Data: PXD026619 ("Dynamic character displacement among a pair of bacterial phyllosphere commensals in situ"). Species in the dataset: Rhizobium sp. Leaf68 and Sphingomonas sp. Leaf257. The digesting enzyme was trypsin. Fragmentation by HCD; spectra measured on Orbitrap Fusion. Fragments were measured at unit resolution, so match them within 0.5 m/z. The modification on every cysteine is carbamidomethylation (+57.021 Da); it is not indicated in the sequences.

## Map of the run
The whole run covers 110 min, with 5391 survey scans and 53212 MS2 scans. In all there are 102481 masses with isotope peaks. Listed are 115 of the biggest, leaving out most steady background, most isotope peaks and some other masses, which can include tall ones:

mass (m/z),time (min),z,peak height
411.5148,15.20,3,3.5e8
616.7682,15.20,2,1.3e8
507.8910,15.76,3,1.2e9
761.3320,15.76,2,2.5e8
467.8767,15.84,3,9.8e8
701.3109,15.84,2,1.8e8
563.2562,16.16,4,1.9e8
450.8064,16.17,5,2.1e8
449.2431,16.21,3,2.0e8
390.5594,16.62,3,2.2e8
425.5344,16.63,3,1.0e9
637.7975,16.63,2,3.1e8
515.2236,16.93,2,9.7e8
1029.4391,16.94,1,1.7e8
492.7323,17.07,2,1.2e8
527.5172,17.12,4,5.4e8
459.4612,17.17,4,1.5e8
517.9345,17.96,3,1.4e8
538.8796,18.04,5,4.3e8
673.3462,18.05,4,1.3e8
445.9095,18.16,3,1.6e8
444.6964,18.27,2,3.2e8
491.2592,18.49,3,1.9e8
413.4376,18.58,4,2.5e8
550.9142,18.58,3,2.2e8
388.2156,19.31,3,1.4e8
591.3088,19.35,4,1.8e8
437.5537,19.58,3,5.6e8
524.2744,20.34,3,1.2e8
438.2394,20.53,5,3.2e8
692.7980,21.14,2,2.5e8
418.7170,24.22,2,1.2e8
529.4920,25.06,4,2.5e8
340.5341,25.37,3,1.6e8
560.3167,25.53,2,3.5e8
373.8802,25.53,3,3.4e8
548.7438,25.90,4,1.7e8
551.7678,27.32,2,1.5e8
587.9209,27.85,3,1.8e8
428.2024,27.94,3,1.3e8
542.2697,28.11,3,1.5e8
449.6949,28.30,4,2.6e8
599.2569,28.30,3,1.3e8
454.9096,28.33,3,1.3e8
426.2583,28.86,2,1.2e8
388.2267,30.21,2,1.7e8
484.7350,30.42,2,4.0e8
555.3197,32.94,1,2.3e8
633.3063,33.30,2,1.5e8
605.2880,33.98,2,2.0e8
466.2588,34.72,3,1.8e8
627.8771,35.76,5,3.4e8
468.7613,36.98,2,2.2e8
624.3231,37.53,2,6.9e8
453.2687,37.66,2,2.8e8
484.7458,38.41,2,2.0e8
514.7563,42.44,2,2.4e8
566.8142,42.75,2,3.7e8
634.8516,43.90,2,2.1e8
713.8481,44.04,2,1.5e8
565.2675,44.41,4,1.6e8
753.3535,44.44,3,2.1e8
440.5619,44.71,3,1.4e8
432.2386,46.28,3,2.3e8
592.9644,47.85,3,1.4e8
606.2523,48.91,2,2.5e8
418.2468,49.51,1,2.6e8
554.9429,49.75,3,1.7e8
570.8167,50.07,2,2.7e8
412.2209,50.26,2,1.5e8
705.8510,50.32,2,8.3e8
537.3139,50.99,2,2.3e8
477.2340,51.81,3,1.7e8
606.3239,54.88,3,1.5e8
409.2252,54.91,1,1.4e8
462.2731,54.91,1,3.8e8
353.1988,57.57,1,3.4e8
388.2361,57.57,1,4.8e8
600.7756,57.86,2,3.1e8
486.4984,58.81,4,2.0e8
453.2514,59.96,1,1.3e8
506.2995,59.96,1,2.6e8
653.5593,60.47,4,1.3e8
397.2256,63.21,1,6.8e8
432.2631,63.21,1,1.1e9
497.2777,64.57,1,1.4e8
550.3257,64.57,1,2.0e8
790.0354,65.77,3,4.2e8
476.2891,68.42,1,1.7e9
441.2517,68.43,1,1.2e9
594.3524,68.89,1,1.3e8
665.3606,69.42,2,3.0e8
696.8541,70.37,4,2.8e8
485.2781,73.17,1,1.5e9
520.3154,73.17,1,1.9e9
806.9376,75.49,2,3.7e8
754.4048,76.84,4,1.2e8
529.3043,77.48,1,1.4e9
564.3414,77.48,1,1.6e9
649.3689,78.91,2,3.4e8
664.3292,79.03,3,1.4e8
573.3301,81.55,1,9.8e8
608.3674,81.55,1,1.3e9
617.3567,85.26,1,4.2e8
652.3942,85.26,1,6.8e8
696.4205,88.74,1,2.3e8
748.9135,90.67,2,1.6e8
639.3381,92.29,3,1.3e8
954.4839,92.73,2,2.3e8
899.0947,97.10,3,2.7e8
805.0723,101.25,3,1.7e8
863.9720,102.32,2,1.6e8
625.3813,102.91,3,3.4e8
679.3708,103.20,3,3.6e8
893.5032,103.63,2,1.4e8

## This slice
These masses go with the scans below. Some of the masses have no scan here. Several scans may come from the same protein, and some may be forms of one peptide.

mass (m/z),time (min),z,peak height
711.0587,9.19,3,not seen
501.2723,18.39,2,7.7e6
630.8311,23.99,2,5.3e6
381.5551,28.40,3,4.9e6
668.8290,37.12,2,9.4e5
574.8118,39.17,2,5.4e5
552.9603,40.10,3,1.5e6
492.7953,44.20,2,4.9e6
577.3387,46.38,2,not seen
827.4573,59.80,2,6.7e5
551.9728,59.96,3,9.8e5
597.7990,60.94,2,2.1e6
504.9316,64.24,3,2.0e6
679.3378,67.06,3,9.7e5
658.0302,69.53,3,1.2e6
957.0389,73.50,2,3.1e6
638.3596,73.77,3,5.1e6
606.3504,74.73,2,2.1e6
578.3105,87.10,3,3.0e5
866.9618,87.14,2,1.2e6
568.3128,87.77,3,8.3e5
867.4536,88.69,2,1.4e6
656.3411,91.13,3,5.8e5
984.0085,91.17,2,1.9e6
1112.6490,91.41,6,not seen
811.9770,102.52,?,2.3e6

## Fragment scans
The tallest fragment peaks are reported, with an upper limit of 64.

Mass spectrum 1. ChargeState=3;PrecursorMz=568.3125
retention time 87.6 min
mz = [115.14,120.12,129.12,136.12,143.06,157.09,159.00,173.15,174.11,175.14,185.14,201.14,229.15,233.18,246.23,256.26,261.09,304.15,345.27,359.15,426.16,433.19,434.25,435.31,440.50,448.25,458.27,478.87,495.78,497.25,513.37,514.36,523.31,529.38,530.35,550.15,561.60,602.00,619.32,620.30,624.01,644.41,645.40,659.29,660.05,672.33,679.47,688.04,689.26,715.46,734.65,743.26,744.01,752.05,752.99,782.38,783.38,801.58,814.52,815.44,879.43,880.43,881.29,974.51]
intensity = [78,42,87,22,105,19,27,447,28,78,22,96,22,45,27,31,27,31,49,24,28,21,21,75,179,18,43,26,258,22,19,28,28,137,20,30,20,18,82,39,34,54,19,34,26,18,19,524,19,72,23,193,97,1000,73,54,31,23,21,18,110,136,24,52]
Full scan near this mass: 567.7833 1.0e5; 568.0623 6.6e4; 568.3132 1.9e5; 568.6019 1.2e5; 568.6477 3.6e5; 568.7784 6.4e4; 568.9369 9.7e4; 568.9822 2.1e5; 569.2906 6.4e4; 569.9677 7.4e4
Assigned peaks:
* 175.14 = y1
* 246.23 = y2
* 345.27 = y3
* 458.27 = y4
* 529.38 = y5
* 644.41 = y6
* 715.46 = y7
* 814.52 = y8
* 688.04 = y13++
* 752.05 = y14++
* 801.58 = y15++
* 201.14 = b2
* 495.78 = y14-H2O+++
* 173.15 = a2
* 120.12 = Imm-F
* 645.40 = y6 13C
Proposed peptides: {"TVQGAFREVADALVAR": "high"}

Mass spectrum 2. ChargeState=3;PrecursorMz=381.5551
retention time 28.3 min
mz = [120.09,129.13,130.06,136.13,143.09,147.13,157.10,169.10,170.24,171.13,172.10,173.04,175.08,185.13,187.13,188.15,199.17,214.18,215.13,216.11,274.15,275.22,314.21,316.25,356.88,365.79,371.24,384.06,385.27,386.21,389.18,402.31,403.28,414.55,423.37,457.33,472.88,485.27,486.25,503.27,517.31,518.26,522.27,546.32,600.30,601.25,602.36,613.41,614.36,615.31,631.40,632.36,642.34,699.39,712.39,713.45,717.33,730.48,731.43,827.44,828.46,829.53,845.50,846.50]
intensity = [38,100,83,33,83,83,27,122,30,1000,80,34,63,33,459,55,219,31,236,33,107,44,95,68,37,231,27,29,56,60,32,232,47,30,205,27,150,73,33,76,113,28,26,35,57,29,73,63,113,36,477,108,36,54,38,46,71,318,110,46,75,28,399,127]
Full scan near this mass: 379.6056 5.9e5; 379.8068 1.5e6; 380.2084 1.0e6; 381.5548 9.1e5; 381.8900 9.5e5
Assigned peaks:
* 147.13 = y1
* 402.31 = y3
* 517.31 = y4
* 631.40 = y5
* 316.25 = y5++
* 730.48 = y6
* 365.79 = y6++
* 845.50 = y7
* 423.37 = y7++
* 472.88 = y8++
* 199.17 = b2
* 371.24 = b7++
* 129.13 = y1-H2O
* 613.41 = y5-H2O
* 614.36 = y5-NH3
* 712.39 = y6-H2O
* 827.44 = y7-H2O
* 828.46 = y7-NH3
* 171.13 = a2
* 403.28 = y3 13C
* 518.26 = y4 13C
* 615.31 = y5-NH3 13C
* 632.36 = y5 13C
* 731.43 = y6 13C
* 829.53 = y7-NH3 13C
* 846.50 = y7 13C
Proposed peptides: {"VVVDVNDRVK": "high"}

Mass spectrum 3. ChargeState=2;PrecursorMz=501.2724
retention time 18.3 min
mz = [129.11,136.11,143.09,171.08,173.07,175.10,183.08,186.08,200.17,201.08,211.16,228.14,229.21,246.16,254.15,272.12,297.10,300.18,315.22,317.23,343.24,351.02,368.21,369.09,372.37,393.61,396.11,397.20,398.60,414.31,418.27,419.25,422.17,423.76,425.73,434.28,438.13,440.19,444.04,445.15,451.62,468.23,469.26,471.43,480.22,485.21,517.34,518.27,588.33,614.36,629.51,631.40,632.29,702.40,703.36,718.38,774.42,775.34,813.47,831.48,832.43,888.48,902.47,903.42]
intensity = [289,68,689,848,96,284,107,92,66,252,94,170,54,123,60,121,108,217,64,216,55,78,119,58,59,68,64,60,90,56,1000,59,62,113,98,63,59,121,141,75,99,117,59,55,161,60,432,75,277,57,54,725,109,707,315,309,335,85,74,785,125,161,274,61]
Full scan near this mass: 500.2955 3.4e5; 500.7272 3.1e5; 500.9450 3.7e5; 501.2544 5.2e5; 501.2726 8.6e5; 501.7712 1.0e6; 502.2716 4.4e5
Assigned peaks:
* 175.10 = y1
* 246.16 = y2
* 317.23 = y3
* 418.27 = y4
* 517.34 = y5
* 631.40 = y6
* 702.40 = y7
* 831.48 = y8
* 902.47 = y9
* 171.08 = b2
* 300.18 = b3
* 485.21 = b5
* 228.14 = y2-H2O
* 614.36 = y6-NH3
* 813.47 = y8-H2O
* 468.23 = b5-NH3
* 143.09 = a2
* 272.12 = a3
* 343.24 = a4
* 419.25 = y4 13C
* 518.27 = y5 13C
* 632.29 = y6 13C
* 703.36 = y7 13C
* 832.43 = y8 13C
* 903.42 = y9 13C
Proposed peptides: {"VAEANVTAAR": "high"}

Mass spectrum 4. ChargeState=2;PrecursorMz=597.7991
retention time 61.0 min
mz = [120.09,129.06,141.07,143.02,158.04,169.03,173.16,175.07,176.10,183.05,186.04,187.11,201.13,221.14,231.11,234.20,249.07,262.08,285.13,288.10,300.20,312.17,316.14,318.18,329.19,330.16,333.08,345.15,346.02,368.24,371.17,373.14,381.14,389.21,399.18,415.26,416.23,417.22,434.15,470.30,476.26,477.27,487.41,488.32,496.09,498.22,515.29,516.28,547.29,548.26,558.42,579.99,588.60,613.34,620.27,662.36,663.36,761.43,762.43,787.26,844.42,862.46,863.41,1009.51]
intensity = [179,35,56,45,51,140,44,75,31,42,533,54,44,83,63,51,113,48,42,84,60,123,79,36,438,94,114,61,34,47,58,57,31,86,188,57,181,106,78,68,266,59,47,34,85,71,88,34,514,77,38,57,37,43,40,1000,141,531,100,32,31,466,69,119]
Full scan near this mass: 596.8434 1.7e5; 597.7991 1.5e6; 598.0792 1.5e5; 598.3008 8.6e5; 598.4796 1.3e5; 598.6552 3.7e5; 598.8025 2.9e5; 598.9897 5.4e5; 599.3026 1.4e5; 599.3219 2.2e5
Assigned peaks:
* 175.07 = y1
* 329.19 = y3
* 476.26 = y4
* 547.29 = y5
* 662.36 = y6
* 761.43 = y7
* 862.46 = y8
* 1009.51 = y9
* 186.04 = b2
* 333.08 = b3
* 434.15 = b4
* 312.17 = y3-NH3
* 844.42 = y8-H2O
* 169.03 = b2-NH3
* 316.14 = b3-NH3
* 416.23 = b4-H2O
* 515.29 = b5-H2O
* 620.27 = a6
* 120.09 = Imm-F
* 477.27 = y4 13C
* 548.26 = y5 13C
* 663.36 = y6 13C
* 762.43 = y7 13C
* 863.41 = y8 13C
Proposed peptides: {"ANFTVDAFPGR": "high"}

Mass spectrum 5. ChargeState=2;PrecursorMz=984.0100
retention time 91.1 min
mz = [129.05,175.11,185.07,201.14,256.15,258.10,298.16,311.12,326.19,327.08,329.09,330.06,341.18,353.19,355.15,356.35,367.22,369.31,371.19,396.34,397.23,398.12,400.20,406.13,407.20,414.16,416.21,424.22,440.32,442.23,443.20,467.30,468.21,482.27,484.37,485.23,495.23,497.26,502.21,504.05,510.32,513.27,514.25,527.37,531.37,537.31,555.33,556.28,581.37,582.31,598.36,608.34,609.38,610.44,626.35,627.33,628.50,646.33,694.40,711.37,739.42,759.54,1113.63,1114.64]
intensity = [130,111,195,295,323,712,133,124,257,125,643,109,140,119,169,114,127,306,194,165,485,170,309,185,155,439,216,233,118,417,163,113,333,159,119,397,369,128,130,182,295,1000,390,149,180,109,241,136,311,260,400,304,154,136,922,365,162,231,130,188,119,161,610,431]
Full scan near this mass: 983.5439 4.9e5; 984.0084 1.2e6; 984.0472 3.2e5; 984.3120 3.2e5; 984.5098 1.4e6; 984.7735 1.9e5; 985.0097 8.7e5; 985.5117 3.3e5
Assigned peaks:
* 175.11 = y1
* 416.21 = y3
* 531.37 = y4
* 646.33 = y5
* 759.54 = y6
* 1113.63 = y9
* 129.05 = b2
* 258.10 = b3
* 329.09 = b4
* 442.23 = b5
* 513.27 = b6
* 626.35 = b7
* 739.42 = b8
* 311.12 = b4-H2O
* 424.22 = b5-H2O
* 495.23 = b6-H2O
* 608.34 = b7-H2O
* 485.23 = a6
* 598.36 = a7
* 711.37 = a8
* 443.20 = b5 13C
* 514.25 = b6 13C
* 609.38 = b7-H2O 13C
* 627.33 = b7 13C
* 1114.64 = y9 13C
Proposed peptides: {"AGEALALIDPEQIDDQIR": "high"}

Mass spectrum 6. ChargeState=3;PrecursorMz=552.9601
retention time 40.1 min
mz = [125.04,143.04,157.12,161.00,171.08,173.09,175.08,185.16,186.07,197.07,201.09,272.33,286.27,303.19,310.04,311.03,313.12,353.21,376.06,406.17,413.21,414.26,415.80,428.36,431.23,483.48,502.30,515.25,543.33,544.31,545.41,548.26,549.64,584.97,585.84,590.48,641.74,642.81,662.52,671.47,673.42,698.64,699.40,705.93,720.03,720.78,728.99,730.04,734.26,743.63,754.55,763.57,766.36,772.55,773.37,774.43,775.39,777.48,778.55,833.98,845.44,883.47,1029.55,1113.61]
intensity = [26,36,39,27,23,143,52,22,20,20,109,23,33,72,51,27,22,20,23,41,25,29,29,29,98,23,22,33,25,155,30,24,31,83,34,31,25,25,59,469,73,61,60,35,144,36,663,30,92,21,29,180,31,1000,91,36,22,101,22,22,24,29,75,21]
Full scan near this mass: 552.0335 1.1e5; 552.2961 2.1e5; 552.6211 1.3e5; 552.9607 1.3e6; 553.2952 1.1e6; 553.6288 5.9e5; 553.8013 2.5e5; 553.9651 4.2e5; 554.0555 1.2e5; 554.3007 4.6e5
Assigned peaks:
* 175.08 = y1
* 303.19 = y3
* 431.23 = y4
* 544.31 = y5
* 673.42 = y6
* 845.44 = y8
* 1029.55 = y10
* 642.81 = y12++
* 671.47 = y13++
* 728.99 = y14++
* 772.55 = y15++
* 201.09 = b2
* 883.47 = b9
* 1113.61 = b11
* 157.12 = y1-H2O
* 413.21 = y4-H2O
* 720.03 = y14-H2O++
* 763.57 = y15-H2O++
* 173.09 = a2
* 545.41 = y5 13C
Proposed peptides: {"LSN[+0.9840]GRVPSATELQAGR": "high"}

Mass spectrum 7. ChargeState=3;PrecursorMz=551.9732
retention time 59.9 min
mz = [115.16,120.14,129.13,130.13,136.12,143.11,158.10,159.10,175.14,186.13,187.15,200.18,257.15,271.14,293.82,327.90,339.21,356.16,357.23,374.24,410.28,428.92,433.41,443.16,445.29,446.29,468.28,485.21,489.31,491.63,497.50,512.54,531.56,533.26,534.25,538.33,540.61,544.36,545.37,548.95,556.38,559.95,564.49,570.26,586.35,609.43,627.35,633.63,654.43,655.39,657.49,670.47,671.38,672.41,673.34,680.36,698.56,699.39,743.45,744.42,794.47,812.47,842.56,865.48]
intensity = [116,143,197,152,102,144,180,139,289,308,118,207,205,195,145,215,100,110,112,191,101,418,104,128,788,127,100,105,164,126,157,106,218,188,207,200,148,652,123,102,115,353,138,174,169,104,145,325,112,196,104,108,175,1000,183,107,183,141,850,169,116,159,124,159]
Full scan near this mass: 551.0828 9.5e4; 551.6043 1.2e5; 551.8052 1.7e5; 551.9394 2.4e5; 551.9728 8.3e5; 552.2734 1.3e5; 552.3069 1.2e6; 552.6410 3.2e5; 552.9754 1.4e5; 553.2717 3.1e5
Assigned peaks:
* 175.14 = y1
* 374.24 = y3
* 445.29 = y4
* 544.36 = y5
* 672.41 = y6
* 743.45 = y7
* 842.56 = y8
* 143.11 = b2
* 271.14 = b3
* 443.16 = b5
* 556.38 = b6
* 627.35 = b7
* 812.47 = b9
* 158.10 = y1-NH3
* 357.23 = y3-NH3
* 654.43 = y6-H2O
* 655.39 = y6-NH3
* 538.33 = b6-H2O
* 680.36 = b8-H2O
* 794.47 = b9-H2O
* 115.16 = a2
* 446.29 = y4 13C
* 545.37 = y5 13C
* 673.34 = y6 13C
* 744.42 = y7 13C
Proposed peptides: {"AAQATLAANVAQVAQAR": "high"}

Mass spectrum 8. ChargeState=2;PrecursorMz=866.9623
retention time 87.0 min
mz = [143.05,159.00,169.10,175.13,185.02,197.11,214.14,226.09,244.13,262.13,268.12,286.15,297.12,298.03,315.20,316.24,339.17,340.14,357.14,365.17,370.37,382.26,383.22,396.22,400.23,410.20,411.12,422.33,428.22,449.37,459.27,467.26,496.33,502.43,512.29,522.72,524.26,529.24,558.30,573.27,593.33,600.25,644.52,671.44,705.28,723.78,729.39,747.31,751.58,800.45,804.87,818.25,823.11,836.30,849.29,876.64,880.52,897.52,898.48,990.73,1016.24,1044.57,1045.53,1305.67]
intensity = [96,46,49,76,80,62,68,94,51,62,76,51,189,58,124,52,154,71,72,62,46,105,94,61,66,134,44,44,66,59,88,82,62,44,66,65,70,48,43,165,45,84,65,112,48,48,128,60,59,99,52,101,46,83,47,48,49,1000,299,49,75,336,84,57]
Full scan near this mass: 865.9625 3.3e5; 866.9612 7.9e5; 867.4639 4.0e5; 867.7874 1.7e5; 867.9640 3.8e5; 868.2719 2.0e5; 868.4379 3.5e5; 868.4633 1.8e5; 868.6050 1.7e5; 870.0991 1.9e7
Assigned peaks:
* 175.13 = y1
* 459.27 = y4
* 573.27 = y5
* 729.39 = y7
* 800.45 = y8
* 897.52 = y9
* 449.37 = y9++
* 1044.57 = y10
* 1305.67 = y13
* 143.05 = b2
* 214.14 = b3
* 315.20 = b4
* 428.22 = b5
* 836.30 = b9
* 880.52 = y9-NH3
* 197.11 = b3-NH3
* 297.12 = b4-H2O
* 410.20 = b5-H2O
* 467.26 = b6-H2O
* 524.26 = b7-H2O
* 671.44 = b8-H2O
* 400.23 = a5
* 411.12 = b5-H2O 13C
* 898.48 = y9 13C
* 1045.53 = y10 13C
Proposed peptides: {"AAATLGGFFPAGVNGNLR": "high"}

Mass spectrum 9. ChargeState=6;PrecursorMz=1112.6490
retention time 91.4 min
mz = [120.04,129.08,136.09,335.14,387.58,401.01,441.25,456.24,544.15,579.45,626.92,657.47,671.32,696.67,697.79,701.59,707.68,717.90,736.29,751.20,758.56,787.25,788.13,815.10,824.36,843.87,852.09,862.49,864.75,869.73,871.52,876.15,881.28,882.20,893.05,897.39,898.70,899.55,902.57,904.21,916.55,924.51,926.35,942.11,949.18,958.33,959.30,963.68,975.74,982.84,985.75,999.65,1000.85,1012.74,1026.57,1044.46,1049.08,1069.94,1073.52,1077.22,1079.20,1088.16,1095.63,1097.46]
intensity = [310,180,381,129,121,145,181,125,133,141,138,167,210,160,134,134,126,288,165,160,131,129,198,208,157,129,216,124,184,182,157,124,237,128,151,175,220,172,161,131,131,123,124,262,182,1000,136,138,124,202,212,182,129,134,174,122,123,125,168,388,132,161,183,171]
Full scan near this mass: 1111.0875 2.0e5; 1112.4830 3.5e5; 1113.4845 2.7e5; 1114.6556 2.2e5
Assigned peaks: none
Proposed peptides: no peptide assigned

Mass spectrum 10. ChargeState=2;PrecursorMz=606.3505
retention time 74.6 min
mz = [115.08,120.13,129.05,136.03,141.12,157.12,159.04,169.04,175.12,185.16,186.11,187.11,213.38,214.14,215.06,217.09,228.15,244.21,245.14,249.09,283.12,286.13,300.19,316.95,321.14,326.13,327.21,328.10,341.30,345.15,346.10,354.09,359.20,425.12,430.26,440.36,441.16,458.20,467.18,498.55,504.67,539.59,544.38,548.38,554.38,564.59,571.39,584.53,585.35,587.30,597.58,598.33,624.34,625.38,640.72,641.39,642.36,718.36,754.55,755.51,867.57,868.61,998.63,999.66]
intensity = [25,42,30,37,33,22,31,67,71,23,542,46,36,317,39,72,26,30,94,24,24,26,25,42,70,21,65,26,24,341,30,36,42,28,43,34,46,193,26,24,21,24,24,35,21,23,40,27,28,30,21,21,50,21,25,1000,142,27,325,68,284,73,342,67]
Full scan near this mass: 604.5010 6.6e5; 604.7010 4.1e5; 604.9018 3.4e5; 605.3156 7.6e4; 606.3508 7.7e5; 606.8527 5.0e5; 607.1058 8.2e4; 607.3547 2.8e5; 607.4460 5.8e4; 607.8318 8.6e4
Assigned peaks:
* 175.12 = y1
* 359.20 = y3
* 544.38 = y5
* 641.39 = y6
* 754.55 = y7
* 867.57 = y8
* 998.63 = y9
* 214.14 = b2
* 345.15 = b3
* 458.20 = b4
* 571.39 = b5
* 157.12 = y1-H2O
* 341.30 = y3-H2O
* 624.34 = y6-NH3
* 327.21 = b3-H2O
* 441.16 = b4-NH3
* 554.38 = b5-NH3
* 186.11 = a2
* 625.38 = y6-NH3 13C
* 642.36 = y6 13C
* 755.51 = y7 13C
* 868.61 = y8 13C
* 999.66 = y9 13C
Proposed peptides: {"NVMLIPNAALR": "high"}

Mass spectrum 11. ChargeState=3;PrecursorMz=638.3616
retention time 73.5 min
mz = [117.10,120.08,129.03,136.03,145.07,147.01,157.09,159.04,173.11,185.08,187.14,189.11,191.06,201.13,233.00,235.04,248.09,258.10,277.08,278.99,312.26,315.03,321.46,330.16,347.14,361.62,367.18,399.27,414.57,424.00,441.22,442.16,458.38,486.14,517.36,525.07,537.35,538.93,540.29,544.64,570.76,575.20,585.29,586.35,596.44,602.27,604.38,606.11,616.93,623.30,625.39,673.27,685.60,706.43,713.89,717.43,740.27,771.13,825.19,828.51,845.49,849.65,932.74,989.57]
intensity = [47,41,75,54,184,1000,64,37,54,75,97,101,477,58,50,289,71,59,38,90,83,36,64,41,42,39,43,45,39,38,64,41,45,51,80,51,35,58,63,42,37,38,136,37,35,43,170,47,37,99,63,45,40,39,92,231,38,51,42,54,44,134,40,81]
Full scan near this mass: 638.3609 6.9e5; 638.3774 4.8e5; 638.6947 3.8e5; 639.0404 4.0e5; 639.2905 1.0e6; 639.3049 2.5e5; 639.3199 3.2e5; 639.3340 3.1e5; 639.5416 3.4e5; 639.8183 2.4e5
Assigned peaks:
* 147.01 = y1
* 248.09 = y2
* 347.14 = y3
* 517.36 = y5
* 604.38 = y6
* 717.43 = y7
* 845.49 = y8
* 989.57 = y10
* 185.08 = b2
* 625.39 = b6
* 330.16 = y3-NH3
* 828.51 = y8-NH3
* 706.43 = b7-H2O
* 157.09 = a2
Proposed peptides: {"LAPTNQVTVGSQLSGLVTK": "high"}

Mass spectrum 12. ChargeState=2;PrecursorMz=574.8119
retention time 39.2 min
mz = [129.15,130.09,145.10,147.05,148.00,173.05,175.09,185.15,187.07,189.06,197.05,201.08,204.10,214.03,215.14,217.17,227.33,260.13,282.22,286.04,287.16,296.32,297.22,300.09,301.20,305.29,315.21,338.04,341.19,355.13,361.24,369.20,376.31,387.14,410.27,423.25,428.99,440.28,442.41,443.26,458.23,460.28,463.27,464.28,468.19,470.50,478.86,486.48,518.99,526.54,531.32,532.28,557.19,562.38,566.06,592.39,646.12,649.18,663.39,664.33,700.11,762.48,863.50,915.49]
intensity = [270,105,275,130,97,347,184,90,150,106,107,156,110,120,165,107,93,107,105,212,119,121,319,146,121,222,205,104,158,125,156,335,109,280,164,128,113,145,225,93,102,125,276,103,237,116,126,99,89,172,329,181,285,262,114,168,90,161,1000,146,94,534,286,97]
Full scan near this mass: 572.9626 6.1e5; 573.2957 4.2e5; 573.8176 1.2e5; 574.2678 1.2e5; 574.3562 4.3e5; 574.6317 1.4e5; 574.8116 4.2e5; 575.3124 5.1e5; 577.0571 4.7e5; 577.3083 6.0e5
Assigned peaks:
* 147.05 = y1
* 204.10 = y2
* 305.29 = y3
* 376.31 = y4
* 463.27 = y5
* 562.38 = y6
* 663.39 = y7
* 762.48 = y8
* 863.50 = y9
* 173.05 = b2
* 286.04 = b3
* 387.14 = b4
* 129.15 = y1-H2O
* 369.20 = b4-H2O
* 468.19 = b5-H2O
* 145.10 = a2
* 458.23 = a5
* 566.06 = parent-H2O++
* 464.28 = y5 13C
* 664.33 = y7 13C
Proposed peptides: {"GDLTVTVSATGK": "high"}

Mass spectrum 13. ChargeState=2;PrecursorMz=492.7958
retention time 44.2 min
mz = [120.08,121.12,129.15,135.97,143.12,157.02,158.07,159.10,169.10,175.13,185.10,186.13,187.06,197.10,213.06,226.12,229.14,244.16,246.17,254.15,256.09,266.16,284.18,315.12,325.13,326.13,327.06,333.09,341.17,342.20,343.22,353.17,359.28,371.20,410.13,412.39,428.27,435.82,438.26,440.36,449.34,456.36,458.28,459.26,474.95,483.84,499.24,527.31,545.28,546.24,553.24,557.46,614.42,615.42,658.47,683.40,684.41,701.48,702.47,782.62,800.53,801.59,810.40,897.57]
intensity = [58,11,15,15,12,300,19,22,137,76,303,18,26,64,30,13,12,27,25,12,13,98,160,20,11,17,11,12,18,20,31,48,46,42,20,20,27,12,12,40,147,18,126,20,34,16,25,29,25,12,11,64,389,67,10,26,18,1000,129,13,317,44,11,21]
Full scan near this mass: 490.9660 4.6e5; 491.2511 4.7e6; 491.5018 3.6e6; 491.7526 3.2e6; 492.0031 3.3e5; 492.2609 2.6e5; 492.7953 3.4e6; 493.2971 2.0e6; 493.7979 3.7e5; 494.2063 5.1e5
Assigned peaks:
* 175.13 = y1
* 246.17 = y2
* 359.28 = y3
* 458.28 = y4
* 557.46 = y5
* 614.42 = y6
* 701.48 = y7
* 800.53 = y8
* 897.57 = y9
* 449.34 = y9++
* 185.10 = b2
* 284.18 = b3
* 371.20 = b4
* 428.27 = b5
* 527.31 = b6
* 683.40 = y7-H2O
* 266.16 = b3-H2O
* 353.17 = b4-H2O
* 410.13 = b5-H2O
* 157.02 = a2
* 343.22 = a4
* 459.26 = y4 13C
* 615.42 = y6 13C
* 702.47 = y7 13C
* 801.59 = y8 13C
Proposed peptides: {"SPVSGVVLAR": "high"}

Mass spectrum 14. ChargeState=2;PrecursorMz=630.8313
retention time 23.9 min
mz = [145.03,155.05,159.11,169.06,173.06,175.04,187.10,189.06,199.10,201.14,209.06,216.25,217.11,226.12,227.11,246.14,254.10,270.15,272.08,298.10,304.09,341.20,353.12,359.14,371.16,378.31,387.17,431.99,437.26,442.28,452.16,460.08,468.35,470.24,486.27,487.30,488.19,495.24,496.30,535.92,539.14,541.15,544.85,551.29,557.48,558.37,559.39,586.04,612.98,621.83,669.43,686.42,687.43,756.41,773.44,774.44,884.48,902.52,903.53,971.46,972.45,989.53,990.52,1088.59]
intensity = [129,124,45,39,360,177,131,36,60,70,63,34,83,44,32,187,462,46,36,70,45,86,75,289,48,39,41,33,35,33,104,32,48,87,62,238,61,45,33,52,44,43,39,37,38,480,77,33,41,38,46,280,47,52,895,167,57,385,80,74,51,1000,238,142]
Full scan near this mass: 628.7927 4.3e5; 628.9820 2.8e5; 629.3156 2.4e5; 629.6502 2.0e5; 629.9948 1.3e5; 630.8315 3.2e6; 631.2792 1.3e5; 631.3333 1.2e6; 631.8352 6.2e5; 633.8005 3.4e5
Assigned peaks:
* 175.04 = y1
* 246.14 = y2
* 487.30 = y4
* 558.37 = y5
* 686.42 = y6
* 773.44 = y7
* 902.52 = y8
* 452.16 = y8++
* 989.53 = y9
* 495.24 = y9++
* 1088.59 = y10
* 544.85 = y10++
* 173.06 = b2
* 272.08 = b3
* 669.43 = y6-NH3
* 971.46 = y9-H2O
* 155.05 = b2-H2O
* 254.10 = b3-H2O
* 470.24 = b5-H2O
* 145.03 = a2
* 341.20 = b4-H2O or y3-H2O
* 359.14 = b4 or y3
* 621.83 = parent-H2O++
* 559.39 = y5 13C
* 687.43 = y6 13C
* 903.53 = y8 13C
* 990.52 = y9 13C
Proposed peptides: {"ATVSESQAQLAR": "high"}

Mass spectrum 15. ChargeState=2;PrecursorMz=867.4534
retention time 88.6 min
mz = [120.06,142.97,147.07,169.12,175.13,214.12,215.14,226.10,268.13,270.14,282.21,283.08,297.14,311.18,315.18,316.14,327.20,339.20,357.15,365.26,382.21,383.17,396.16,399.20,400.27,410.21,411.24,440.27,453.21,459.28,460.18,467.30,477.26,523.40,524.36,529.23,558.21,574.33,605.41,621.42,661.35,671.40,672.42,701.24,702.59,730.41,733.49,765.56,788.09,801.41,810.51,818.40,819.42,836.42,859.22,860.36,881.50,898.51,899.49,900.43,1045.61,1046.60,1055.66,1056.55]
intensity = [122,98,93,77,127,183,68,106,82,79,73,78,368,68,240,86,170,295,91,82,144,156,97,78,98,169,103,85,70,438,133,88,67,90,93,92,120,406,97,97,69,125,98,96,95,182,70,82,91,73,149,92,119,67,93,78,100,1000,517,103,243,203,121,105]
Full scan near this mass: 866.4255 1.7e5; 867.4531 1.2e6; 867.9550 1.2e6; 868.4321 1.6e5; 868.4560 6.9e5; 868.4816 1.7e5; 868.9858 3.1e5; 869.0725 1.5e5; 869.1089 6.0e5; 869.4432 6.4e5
Relative to scan 8, the neutral mass is about 0.98 Da heavier. Shared peaks include scan 8's b2, b3, b4, b9, y1 and y4.
Assigned peaks:
* 175.13 = y1
* 459.28 = y4
* 574.33 = y5
* 730.41 = y7
* 801.41 = y8
* 898.51 = y9
* 1045.61 = y10
* 523.40 = y10++
* 142.97 = b2
* 214.12 = b3
* 315.18 = b4
* 836.42 = b9
* 270.14 = y2-H2O
* 881.50 = y9-NH3
* 297.14 = b4-H2O
* 410.21 = b5-H2O
* 467.30 = b6-H2O
* 524.36 = b7-H2O
* 671.40 = b8-H2O
* 818.40 = b9-H2O
* 400.27 = a5
* 661.35 = a8
* 120.06 = Imm-F
* 460.18 = y4 13C
* 899.49 = y9 13C
* 1046.60 = y10 13C
Proposed peptides: {"AAATLGGFFPAGVN[+0.9840]GNLR": "fairly high"}

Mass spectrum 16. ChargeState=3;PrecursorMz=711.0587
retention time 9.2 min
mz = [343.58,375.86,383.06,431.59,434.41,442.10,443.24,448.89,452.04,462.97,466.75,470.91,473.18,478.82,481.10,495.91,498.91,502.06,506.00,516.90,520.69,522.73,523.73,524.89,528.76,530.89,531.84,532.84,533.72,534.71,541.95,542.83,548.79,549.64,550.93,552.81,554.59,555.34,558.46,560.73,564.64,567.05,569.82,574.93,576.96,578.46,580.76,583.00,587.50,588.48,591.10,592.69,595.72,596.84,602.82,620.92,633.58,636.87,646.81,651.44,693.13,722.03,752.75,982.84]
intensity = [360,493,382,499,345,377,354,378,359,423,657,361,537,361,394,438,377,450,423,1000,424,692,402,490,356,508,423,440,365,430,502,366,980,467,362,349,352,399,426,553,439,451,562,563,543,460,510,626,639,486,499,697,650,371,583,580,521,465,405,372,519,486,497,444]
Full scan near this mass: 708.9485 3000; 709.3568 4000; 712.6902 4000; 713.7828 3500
Assigned peaks: none
Proposed peptides: none found

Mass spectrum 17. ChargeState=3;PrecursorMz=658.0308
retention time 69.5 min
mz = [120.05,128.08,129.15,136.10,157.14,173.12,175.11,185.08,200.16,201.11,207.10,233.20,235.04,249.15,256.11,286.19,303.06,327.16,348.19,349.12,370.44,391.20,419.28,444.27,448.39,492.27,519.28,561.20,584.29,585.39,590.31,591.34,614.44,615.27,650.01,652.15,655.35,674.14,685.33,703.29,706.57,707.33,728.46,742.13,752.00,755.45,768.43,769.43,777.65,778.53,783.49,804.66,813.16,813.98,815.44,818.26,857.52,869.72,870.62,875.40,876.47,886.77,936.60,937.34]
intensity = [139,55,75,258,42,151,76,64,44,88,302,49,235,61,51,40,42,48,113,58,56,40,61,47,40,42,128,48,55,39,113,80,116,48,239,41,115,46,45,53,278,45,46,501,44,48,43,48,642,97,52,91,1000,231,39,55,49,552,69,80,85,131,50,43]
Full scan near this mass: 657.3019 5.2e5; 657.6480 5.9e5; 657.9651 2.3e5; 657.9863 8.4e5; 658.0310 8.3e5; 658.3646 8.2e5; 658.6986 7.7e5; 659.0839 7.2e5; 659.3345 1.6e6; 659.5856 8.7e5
Assigned peaks:
* 175.11 = y1
* 173.12 = y3++
* 728.46 = y7
* 650.01 = y12++
* 706.57 = y13++
* 742.13 = y14++
* 777.65 = y15++
* 813.16 = y16++
* 869.72 = y17++
* 235.04 = b2
* 348.19 = b3
* 419.28 = b4
* 561.20 = b6
* 157.14 = y1-H2O
* 327.16 = y3-H2O
* 207.10 = a2
* 136.10 = Imm-Y
Proposed peptides: {"AYIAAALANNRDLAQAVAR": "high"}

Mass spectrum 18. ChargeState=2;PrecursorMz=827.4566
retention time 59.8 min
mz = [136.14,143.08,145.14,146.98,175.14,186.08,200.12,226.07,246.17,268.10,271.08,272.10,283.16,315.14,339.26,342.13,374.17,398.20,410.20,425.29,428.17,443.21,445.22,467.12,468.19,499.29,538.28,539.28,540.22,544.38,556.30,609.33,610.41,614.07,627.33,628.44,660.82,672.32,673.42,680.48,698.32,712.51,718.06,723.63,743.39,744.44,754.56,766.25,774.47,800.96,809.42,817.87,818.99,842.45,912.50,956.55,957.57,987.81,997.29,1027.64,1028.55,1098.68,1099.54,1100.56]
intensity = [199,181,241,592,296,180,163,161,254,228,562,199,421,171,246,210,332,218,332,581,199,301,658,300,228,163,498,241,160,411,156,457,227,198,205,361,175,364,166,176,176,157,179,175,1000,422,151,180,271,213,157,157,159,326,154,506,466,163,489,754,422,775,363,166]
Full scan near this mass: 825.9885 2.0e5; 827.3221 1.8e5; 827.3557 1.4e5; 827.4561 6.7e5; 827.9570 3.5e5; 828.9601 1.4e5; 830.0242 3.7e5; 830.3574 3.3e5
Same neutral mass as scan 7, at another charge and at about the same time. Recurring here: scan 7's b7, y1, y3, y4, y5, y6, y7 and y8.
Assigned peaks:
* 175.14 = y1
* 246.17 = y2
* 374.17 = y3
* 445.22 = y4
* 544.38 = y5
* 672.32 = y6
* 743.39 = y7
* 842.45 = y8
* 956.55 = y9
* 1027.64 = y10
* 1098.68 = y11
* 143.08 = b2
* 271.08 = b3
* 342.13 = b4
* 443.21 = b5
* 556.30 = b6
* 627.33 = b7
* 698.32 = b8
* 428.17 = y4-NH3
* 425.29 = b5-H2O
* 538.28 = b6-H2O
* 609.33 = b7-H2O
* 610.41 = b7-H2O 13C
* 673.42 = y6 13C
* 744.44 = y7 13C
* 1028.55 = y10 13C
* 1099.54 = y11 13C
Proposed peptides: {"AAQATLAANVAQVAQAR": "high"}

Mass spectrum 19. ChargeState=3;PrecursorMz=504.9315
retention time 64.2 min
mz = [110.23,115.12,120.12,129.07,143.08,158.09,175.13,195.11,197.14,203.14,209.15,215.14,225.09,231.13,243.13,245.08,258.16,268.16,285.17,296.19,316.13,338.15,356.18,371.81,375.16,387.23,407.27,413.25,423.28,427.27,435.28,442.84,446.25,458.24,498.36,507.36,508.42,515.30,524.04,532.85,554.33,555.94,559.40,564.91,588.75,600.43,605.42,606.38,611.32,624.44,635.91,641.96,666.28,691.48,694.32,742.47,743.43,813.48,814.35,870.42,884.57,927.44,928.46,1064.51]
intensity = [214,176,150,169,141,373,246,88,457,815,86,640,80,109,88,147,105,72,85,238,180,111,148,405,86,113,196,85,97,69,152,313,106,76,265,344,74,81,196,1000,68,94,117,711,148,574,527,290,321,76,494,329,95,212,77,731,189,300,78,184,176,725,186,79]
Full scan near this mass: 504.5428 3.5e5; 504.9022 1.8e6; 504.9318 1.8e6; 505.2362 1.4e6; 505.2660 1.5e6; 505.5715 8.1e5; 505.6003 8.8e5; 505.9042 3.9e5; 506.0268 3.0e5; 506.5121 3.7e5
Assigned peaks:
* 175.13 = y1
* 435.28 = y3
* 605.42 = y5
* 742.47 = y6
* 371.81 = y6++
* 813.48 = y7
* 407.27 = y7++
* 884.57 = y8
* 442.84 = y8++
* 507.36 = y9++
* 564.91 = y10++
* 600.43 = y11++
* 635.91 = y12++
* 243.13 = b2
* 555.94 = y10-H2O++
* 225.09 = b2-H2O
* 296.19 = b3-H2O
* 611.32 = b6-H2O
* 215.14 = a2
* 110.23 = Imm-H
* 120.12 = Imm-F
* 743.43 = y6 13C
* 814.35 = y7 13C
Proposed peptides: {"EIAADEAAHVAFLR": "high"}

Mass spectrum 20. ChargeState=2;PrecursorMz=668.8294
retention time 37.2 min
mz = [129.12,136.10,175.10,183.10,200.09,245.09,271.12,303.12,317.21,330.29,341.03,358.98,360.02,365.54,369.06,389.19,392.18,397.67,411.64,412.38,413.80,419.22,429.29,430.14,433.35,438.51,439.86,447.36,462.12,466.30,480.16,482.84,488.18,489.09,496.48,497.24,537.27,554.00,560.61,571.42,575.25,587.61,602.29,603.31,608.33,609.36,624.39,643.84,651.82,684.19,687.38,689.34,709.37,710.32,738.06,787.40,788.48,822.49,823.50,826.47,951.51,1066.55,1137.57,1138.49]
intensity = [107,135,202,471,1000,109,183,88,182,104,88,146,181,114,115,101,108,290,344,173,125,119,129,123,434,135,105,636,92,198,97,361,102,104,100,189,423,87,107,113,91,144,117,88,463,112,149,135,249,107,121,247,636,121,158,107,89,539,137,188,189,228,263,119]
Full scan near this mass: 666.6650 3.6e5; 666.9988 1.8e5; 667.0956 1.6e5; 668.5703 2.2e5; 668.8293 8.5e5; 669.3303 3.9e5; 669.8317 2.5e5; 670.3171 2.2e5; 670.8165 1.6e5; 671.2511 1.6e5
Assigned peaks:
* 175.10 = y1
* 303.12 = y2
* 466.30 = y3
* 537.27 = y4
* 608.33 = y5
* 709.37 = y6
* 822.49 = y7
* 411.64 = y7++
* 951.51 = y8
* 1066.55 = y9
* 1137.57 = y10
* 200.09 = b2
* 271.12 = b3
* 183.10 = b2-NH3
* 369.06 = b4-NH3
* 497.24 = b5-H2O
* 136.10 = Imm-Y
* 609.36 = y5 13C
* 710.32 = y6 13C
* 823.50 = y7 13C
* 1138.49 = y10 13C
Proposed peptides: {"AQADELTAAYQR": "high"}

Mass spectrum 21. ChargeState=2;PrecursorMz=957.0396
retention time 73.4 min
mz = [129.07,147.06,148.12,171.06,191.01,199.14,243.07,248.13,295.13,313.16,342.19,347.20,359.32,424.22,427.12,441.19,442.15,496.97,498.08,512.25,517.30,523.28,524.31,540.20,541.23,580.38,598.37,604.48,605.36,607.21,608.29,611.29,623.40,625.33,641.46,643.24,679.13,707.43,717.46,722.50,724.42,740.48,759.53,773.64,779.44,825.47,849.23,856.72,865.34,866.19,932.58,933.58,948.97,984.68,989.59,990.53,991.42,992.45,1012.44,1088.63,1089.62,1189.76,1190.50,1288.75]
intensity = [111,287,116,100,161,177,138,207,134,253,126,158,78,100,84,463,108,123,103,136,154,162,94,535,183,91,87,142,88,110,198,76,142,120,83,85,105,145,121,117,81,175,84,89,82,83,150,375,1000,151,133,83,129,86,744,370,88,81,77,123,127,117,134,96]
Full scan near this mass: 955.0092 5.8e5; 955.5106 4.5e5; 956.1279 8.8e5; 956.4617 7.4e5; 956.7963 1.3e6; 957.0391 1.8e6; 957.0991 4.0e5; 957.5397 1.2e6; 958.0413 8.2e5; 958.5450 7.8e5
The same neutral mass as scan 11, at another charge and at about the same time. Recurring here: scan 11's b6, y1, y2, y3, y5, y6, y7 and y10.
Assigned peaks:
* 147.06 = y1
* 248.13 = y2
* 347.20 = y3
* 517.30 = y5
* 604.48 = y6
* 717.46 = y7
* 932.58 = y9
* 989.59 = y10
* 1088.63 = y11
* 1189.76 = y12
* 1288.75 = y13
* 865.34 = y17++
* 625.33 = b6
* 724.42 = b7
* 825.47 = b8
* 129.07 = y1-H2O
* 607.21 = b6-H2O
* 608.29 = b6-NH3
* 707.43 = b7-NH3
* 933.58 = y9 13C
* 990.53 = y10 13C
Proposed peptides: {"LAPTNQVTVGSQLSGLVTK": "high"}

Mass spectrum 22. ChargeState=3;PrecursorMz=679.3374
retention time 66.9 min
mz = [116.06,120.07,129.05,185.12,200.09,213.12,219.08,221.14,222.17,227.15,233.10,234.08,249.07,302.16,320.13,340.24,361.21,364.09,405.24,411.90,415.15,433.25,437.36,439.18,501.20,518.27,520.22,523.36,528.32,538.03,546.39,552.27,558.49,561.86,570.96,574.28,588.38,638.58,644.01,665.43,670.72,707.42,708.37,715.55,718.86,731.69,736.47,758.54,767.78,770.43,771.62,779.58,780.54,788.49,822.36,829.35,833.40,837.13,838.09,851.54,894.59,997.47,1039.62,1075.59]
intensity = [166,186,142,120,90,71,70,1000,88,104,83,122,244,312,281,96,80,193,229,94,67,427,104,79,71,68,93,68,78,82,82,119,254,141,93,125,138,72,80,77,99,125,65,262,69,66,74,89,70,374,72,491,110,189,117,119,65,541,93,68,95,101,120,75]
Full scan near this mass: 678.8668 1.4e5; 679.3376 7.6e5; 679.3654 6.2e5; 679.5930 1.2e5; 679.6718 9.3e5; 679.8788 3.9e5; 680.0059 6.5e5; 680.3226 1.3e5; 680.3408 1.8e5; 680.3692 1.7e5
Assigned peaks:
* 116.06 = y1
* 501.20 = y5
* 822.36 = y8
* 411.90 = y8++
* 788.49 = y15++
* 837.13 = y16++
* 894.59 = y17++
* 249.07 = b2
* 364.09 = b3
* 227.15 = y2-NH3
* 779.58 = y15-H2O++
* 221.14 = a2
* 433.25 = a4
* 558.49 = y16+++ or b5
* 120.07 = Imm-F
Proposed peptides: {"TFDPPEILATEPSHGEAKP": "high"}

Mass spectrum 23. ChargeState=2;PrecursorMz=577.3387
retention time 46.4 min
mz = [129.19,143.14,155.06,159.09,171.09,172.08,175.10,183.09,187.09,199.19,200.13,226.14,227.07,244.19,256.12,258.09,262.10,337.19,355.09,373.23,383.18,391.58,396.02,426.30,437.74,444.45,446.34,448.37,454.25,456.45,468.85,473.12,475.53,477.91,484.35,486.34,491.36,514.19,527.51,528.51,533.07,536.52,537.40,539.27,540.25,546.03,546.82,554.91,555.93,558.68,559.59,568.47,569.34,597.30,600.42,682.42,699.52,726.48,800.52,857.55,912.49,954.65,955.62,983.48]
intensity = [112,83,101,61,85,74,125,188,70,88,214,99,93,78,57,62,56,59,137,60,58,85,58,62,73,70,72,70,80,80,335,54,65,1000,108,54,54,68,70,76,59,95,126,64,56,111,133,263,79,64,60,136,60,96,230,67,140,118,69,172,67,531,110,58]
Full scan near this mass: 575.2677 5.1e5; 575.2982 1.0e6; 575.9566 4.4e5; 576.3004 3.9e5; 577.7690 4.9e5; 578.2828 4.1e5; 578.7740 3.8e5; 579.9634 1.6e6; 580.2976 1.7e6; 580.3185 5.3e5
Assigned peaks:
* 175.10 = y1
* 373.23 = y3
* 486.34 = y4
* 600.42 = y5
* 699.52 = y6
* 800.52 = y7
* 857.55 = y8
* 954.65 = y9
* 477.91 = y9++
* 200.13 = b2
* 256.12 = y2-H2O
* 682.42 = y6-NH3
* 468.85 = y9-H2O++
* 183.09 = b2-NH3
* 337.19 = b4-NH3
* 568.47 = parent-H2O++
* 955.62 = y9 13C
Proposed peptides: {"AQPGTVNLVVR": "high"}

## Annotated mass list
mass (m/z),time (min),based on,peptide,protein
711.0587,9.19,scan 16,unlabelled,-
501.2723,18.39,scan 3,VAEANVTAAR,Efflux RND transporter periplasmic adaptor subunit (A0ABU5LMK5)
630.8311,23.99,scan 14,ATVSESQAQLAR,Efflux RND transporter periplasmic adaptor subunit (A0ABU5LMK5)
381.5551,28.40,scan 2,VVVDVNDRVK,Efflux RND transporter periplasmic adaptor subunit (A0ABU5LMK5)
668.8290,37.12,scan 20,AQADELTAAYQR,Efflux transporter outer membrane subunit (A0ABU5LLA4)
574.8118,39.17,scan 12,GDLTVTVSATGK,Efflux RND transporter periplasmic adaptor subunit (A0ABU5LMK5)
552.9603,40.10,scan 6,LSN[+0.9840]GRVPSATELQAGR,Efflux RND transporter periplasmic adaptor subunit (A0ABU5LMK5)
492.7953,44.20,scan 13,SPVSGVVLAR,Efflux RND transporter periplasmic adaptor subunit (A0ABU5LMK5)
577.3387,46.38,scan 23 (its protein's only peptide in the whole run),AQPGTVNLVVR,Molecular chaperone (A0ABU5LLG1) (rests on one peptide)
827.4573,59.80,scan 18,AAQATLAANVAQVAQAR,Efflux RND transporter periplasmic adaptor subunit (A0ABU5LMK5)
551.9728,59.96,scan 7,AAQATLAANVAQVAQAR,Efflux RND transporter periplasmic adaptor subunit (A0ABU5LMK5)
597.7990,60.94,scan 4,ANFTVDAFPGR,a variant or close relative of Efflux RND transporter periplasmic adaptor subunit (A0ABU5LMK5)
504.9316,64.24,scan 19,EIAADEAAHVAFLR,Ferritin-like domain-containing protein (A0ABU5LMU3)
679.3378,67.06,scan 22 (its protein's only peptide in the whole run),TFDPPEILATEPSHGEAKP,MFS transporter (A0A7Y7QTZ6) (rests on one peptide)
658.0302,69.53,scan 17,AYIAAALANNRDLAQAVAR,Efflux transporter outer membrane subunit (A0ABU5LLA4)
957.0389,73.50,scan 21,LAPTNQVTVGSQLSGLVTK,Efflux RND transporter periplasmic adaptor subunit (A0ABU5LMK5)
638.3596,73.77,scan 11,LAPTNQVTVGSQLSGLVTK,Efflux RND transporter periplasmic adaptor subunit (A0ABU5LMK5)
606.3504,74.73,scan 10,NVMLIPNAALR,a variant or close relative of Efflux RND transporter periplasmic adaptor subunit (A0ABU5LMK5)
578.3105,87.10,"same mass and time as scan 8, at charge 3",AAATLGGFFPAGVNGNLR,Ferritin-like domain-containing protein (A0ABU5LMU3)
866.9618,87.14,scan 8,AAATLGGFFPAGVNGNLR,Ferritin-like domain-containing protein (A0ABU5LMU3)
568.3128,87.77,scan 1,TVQGAFREVADALVAR,Efflux transporter outer membrane subunit (A0ABU5LLA4)
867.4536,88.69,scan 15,AAATLGGFFPAGVN[+0.9840]GNLR,Ferritin-like domain-containing protein (A0ABU5LMU3)
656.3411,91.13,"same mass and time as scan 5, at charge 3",AGEALALIDPEQIDDQIR,Efflux RND transporter periplasmic adaptor subunit (A0ABU5LMK5)
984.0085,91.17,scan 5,AGEALALIDPEQIDDQIR,Efflux RND transporter periplasmic adaptor subunit (A0ABU5LMK5)
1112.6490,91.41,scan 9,unlabelled,-
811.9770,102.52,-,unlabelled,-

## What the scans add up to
- Scans 1, 17 and 20: 3 peptides of Efflux transporter outer membrane subunit (N4G62_00455, A0ABU5LLA4, Sphingomonas sanguinis). These scans cover residues 64-82 and 375-402 of its 489 residues.
- Scans 2, 3, 4, 5, 6, 7, 10, 11, 12, 13, 14, 18 and 21: 11 peptides of Efflux RND transporter periplasmic adaptor subunit (N4G62_02745, A0ABU5LMK5, Sphingomonas sanguinis) or of its close relatives.
- Scans 8, 15 and 19: 2 peptides of Ferritin-like domain-containing protein (N4G62_04325, A0ABU5LMU3, Sphingomonas sanguinis). These scans cover residues 118-131 and 304-321 of its 326 residues.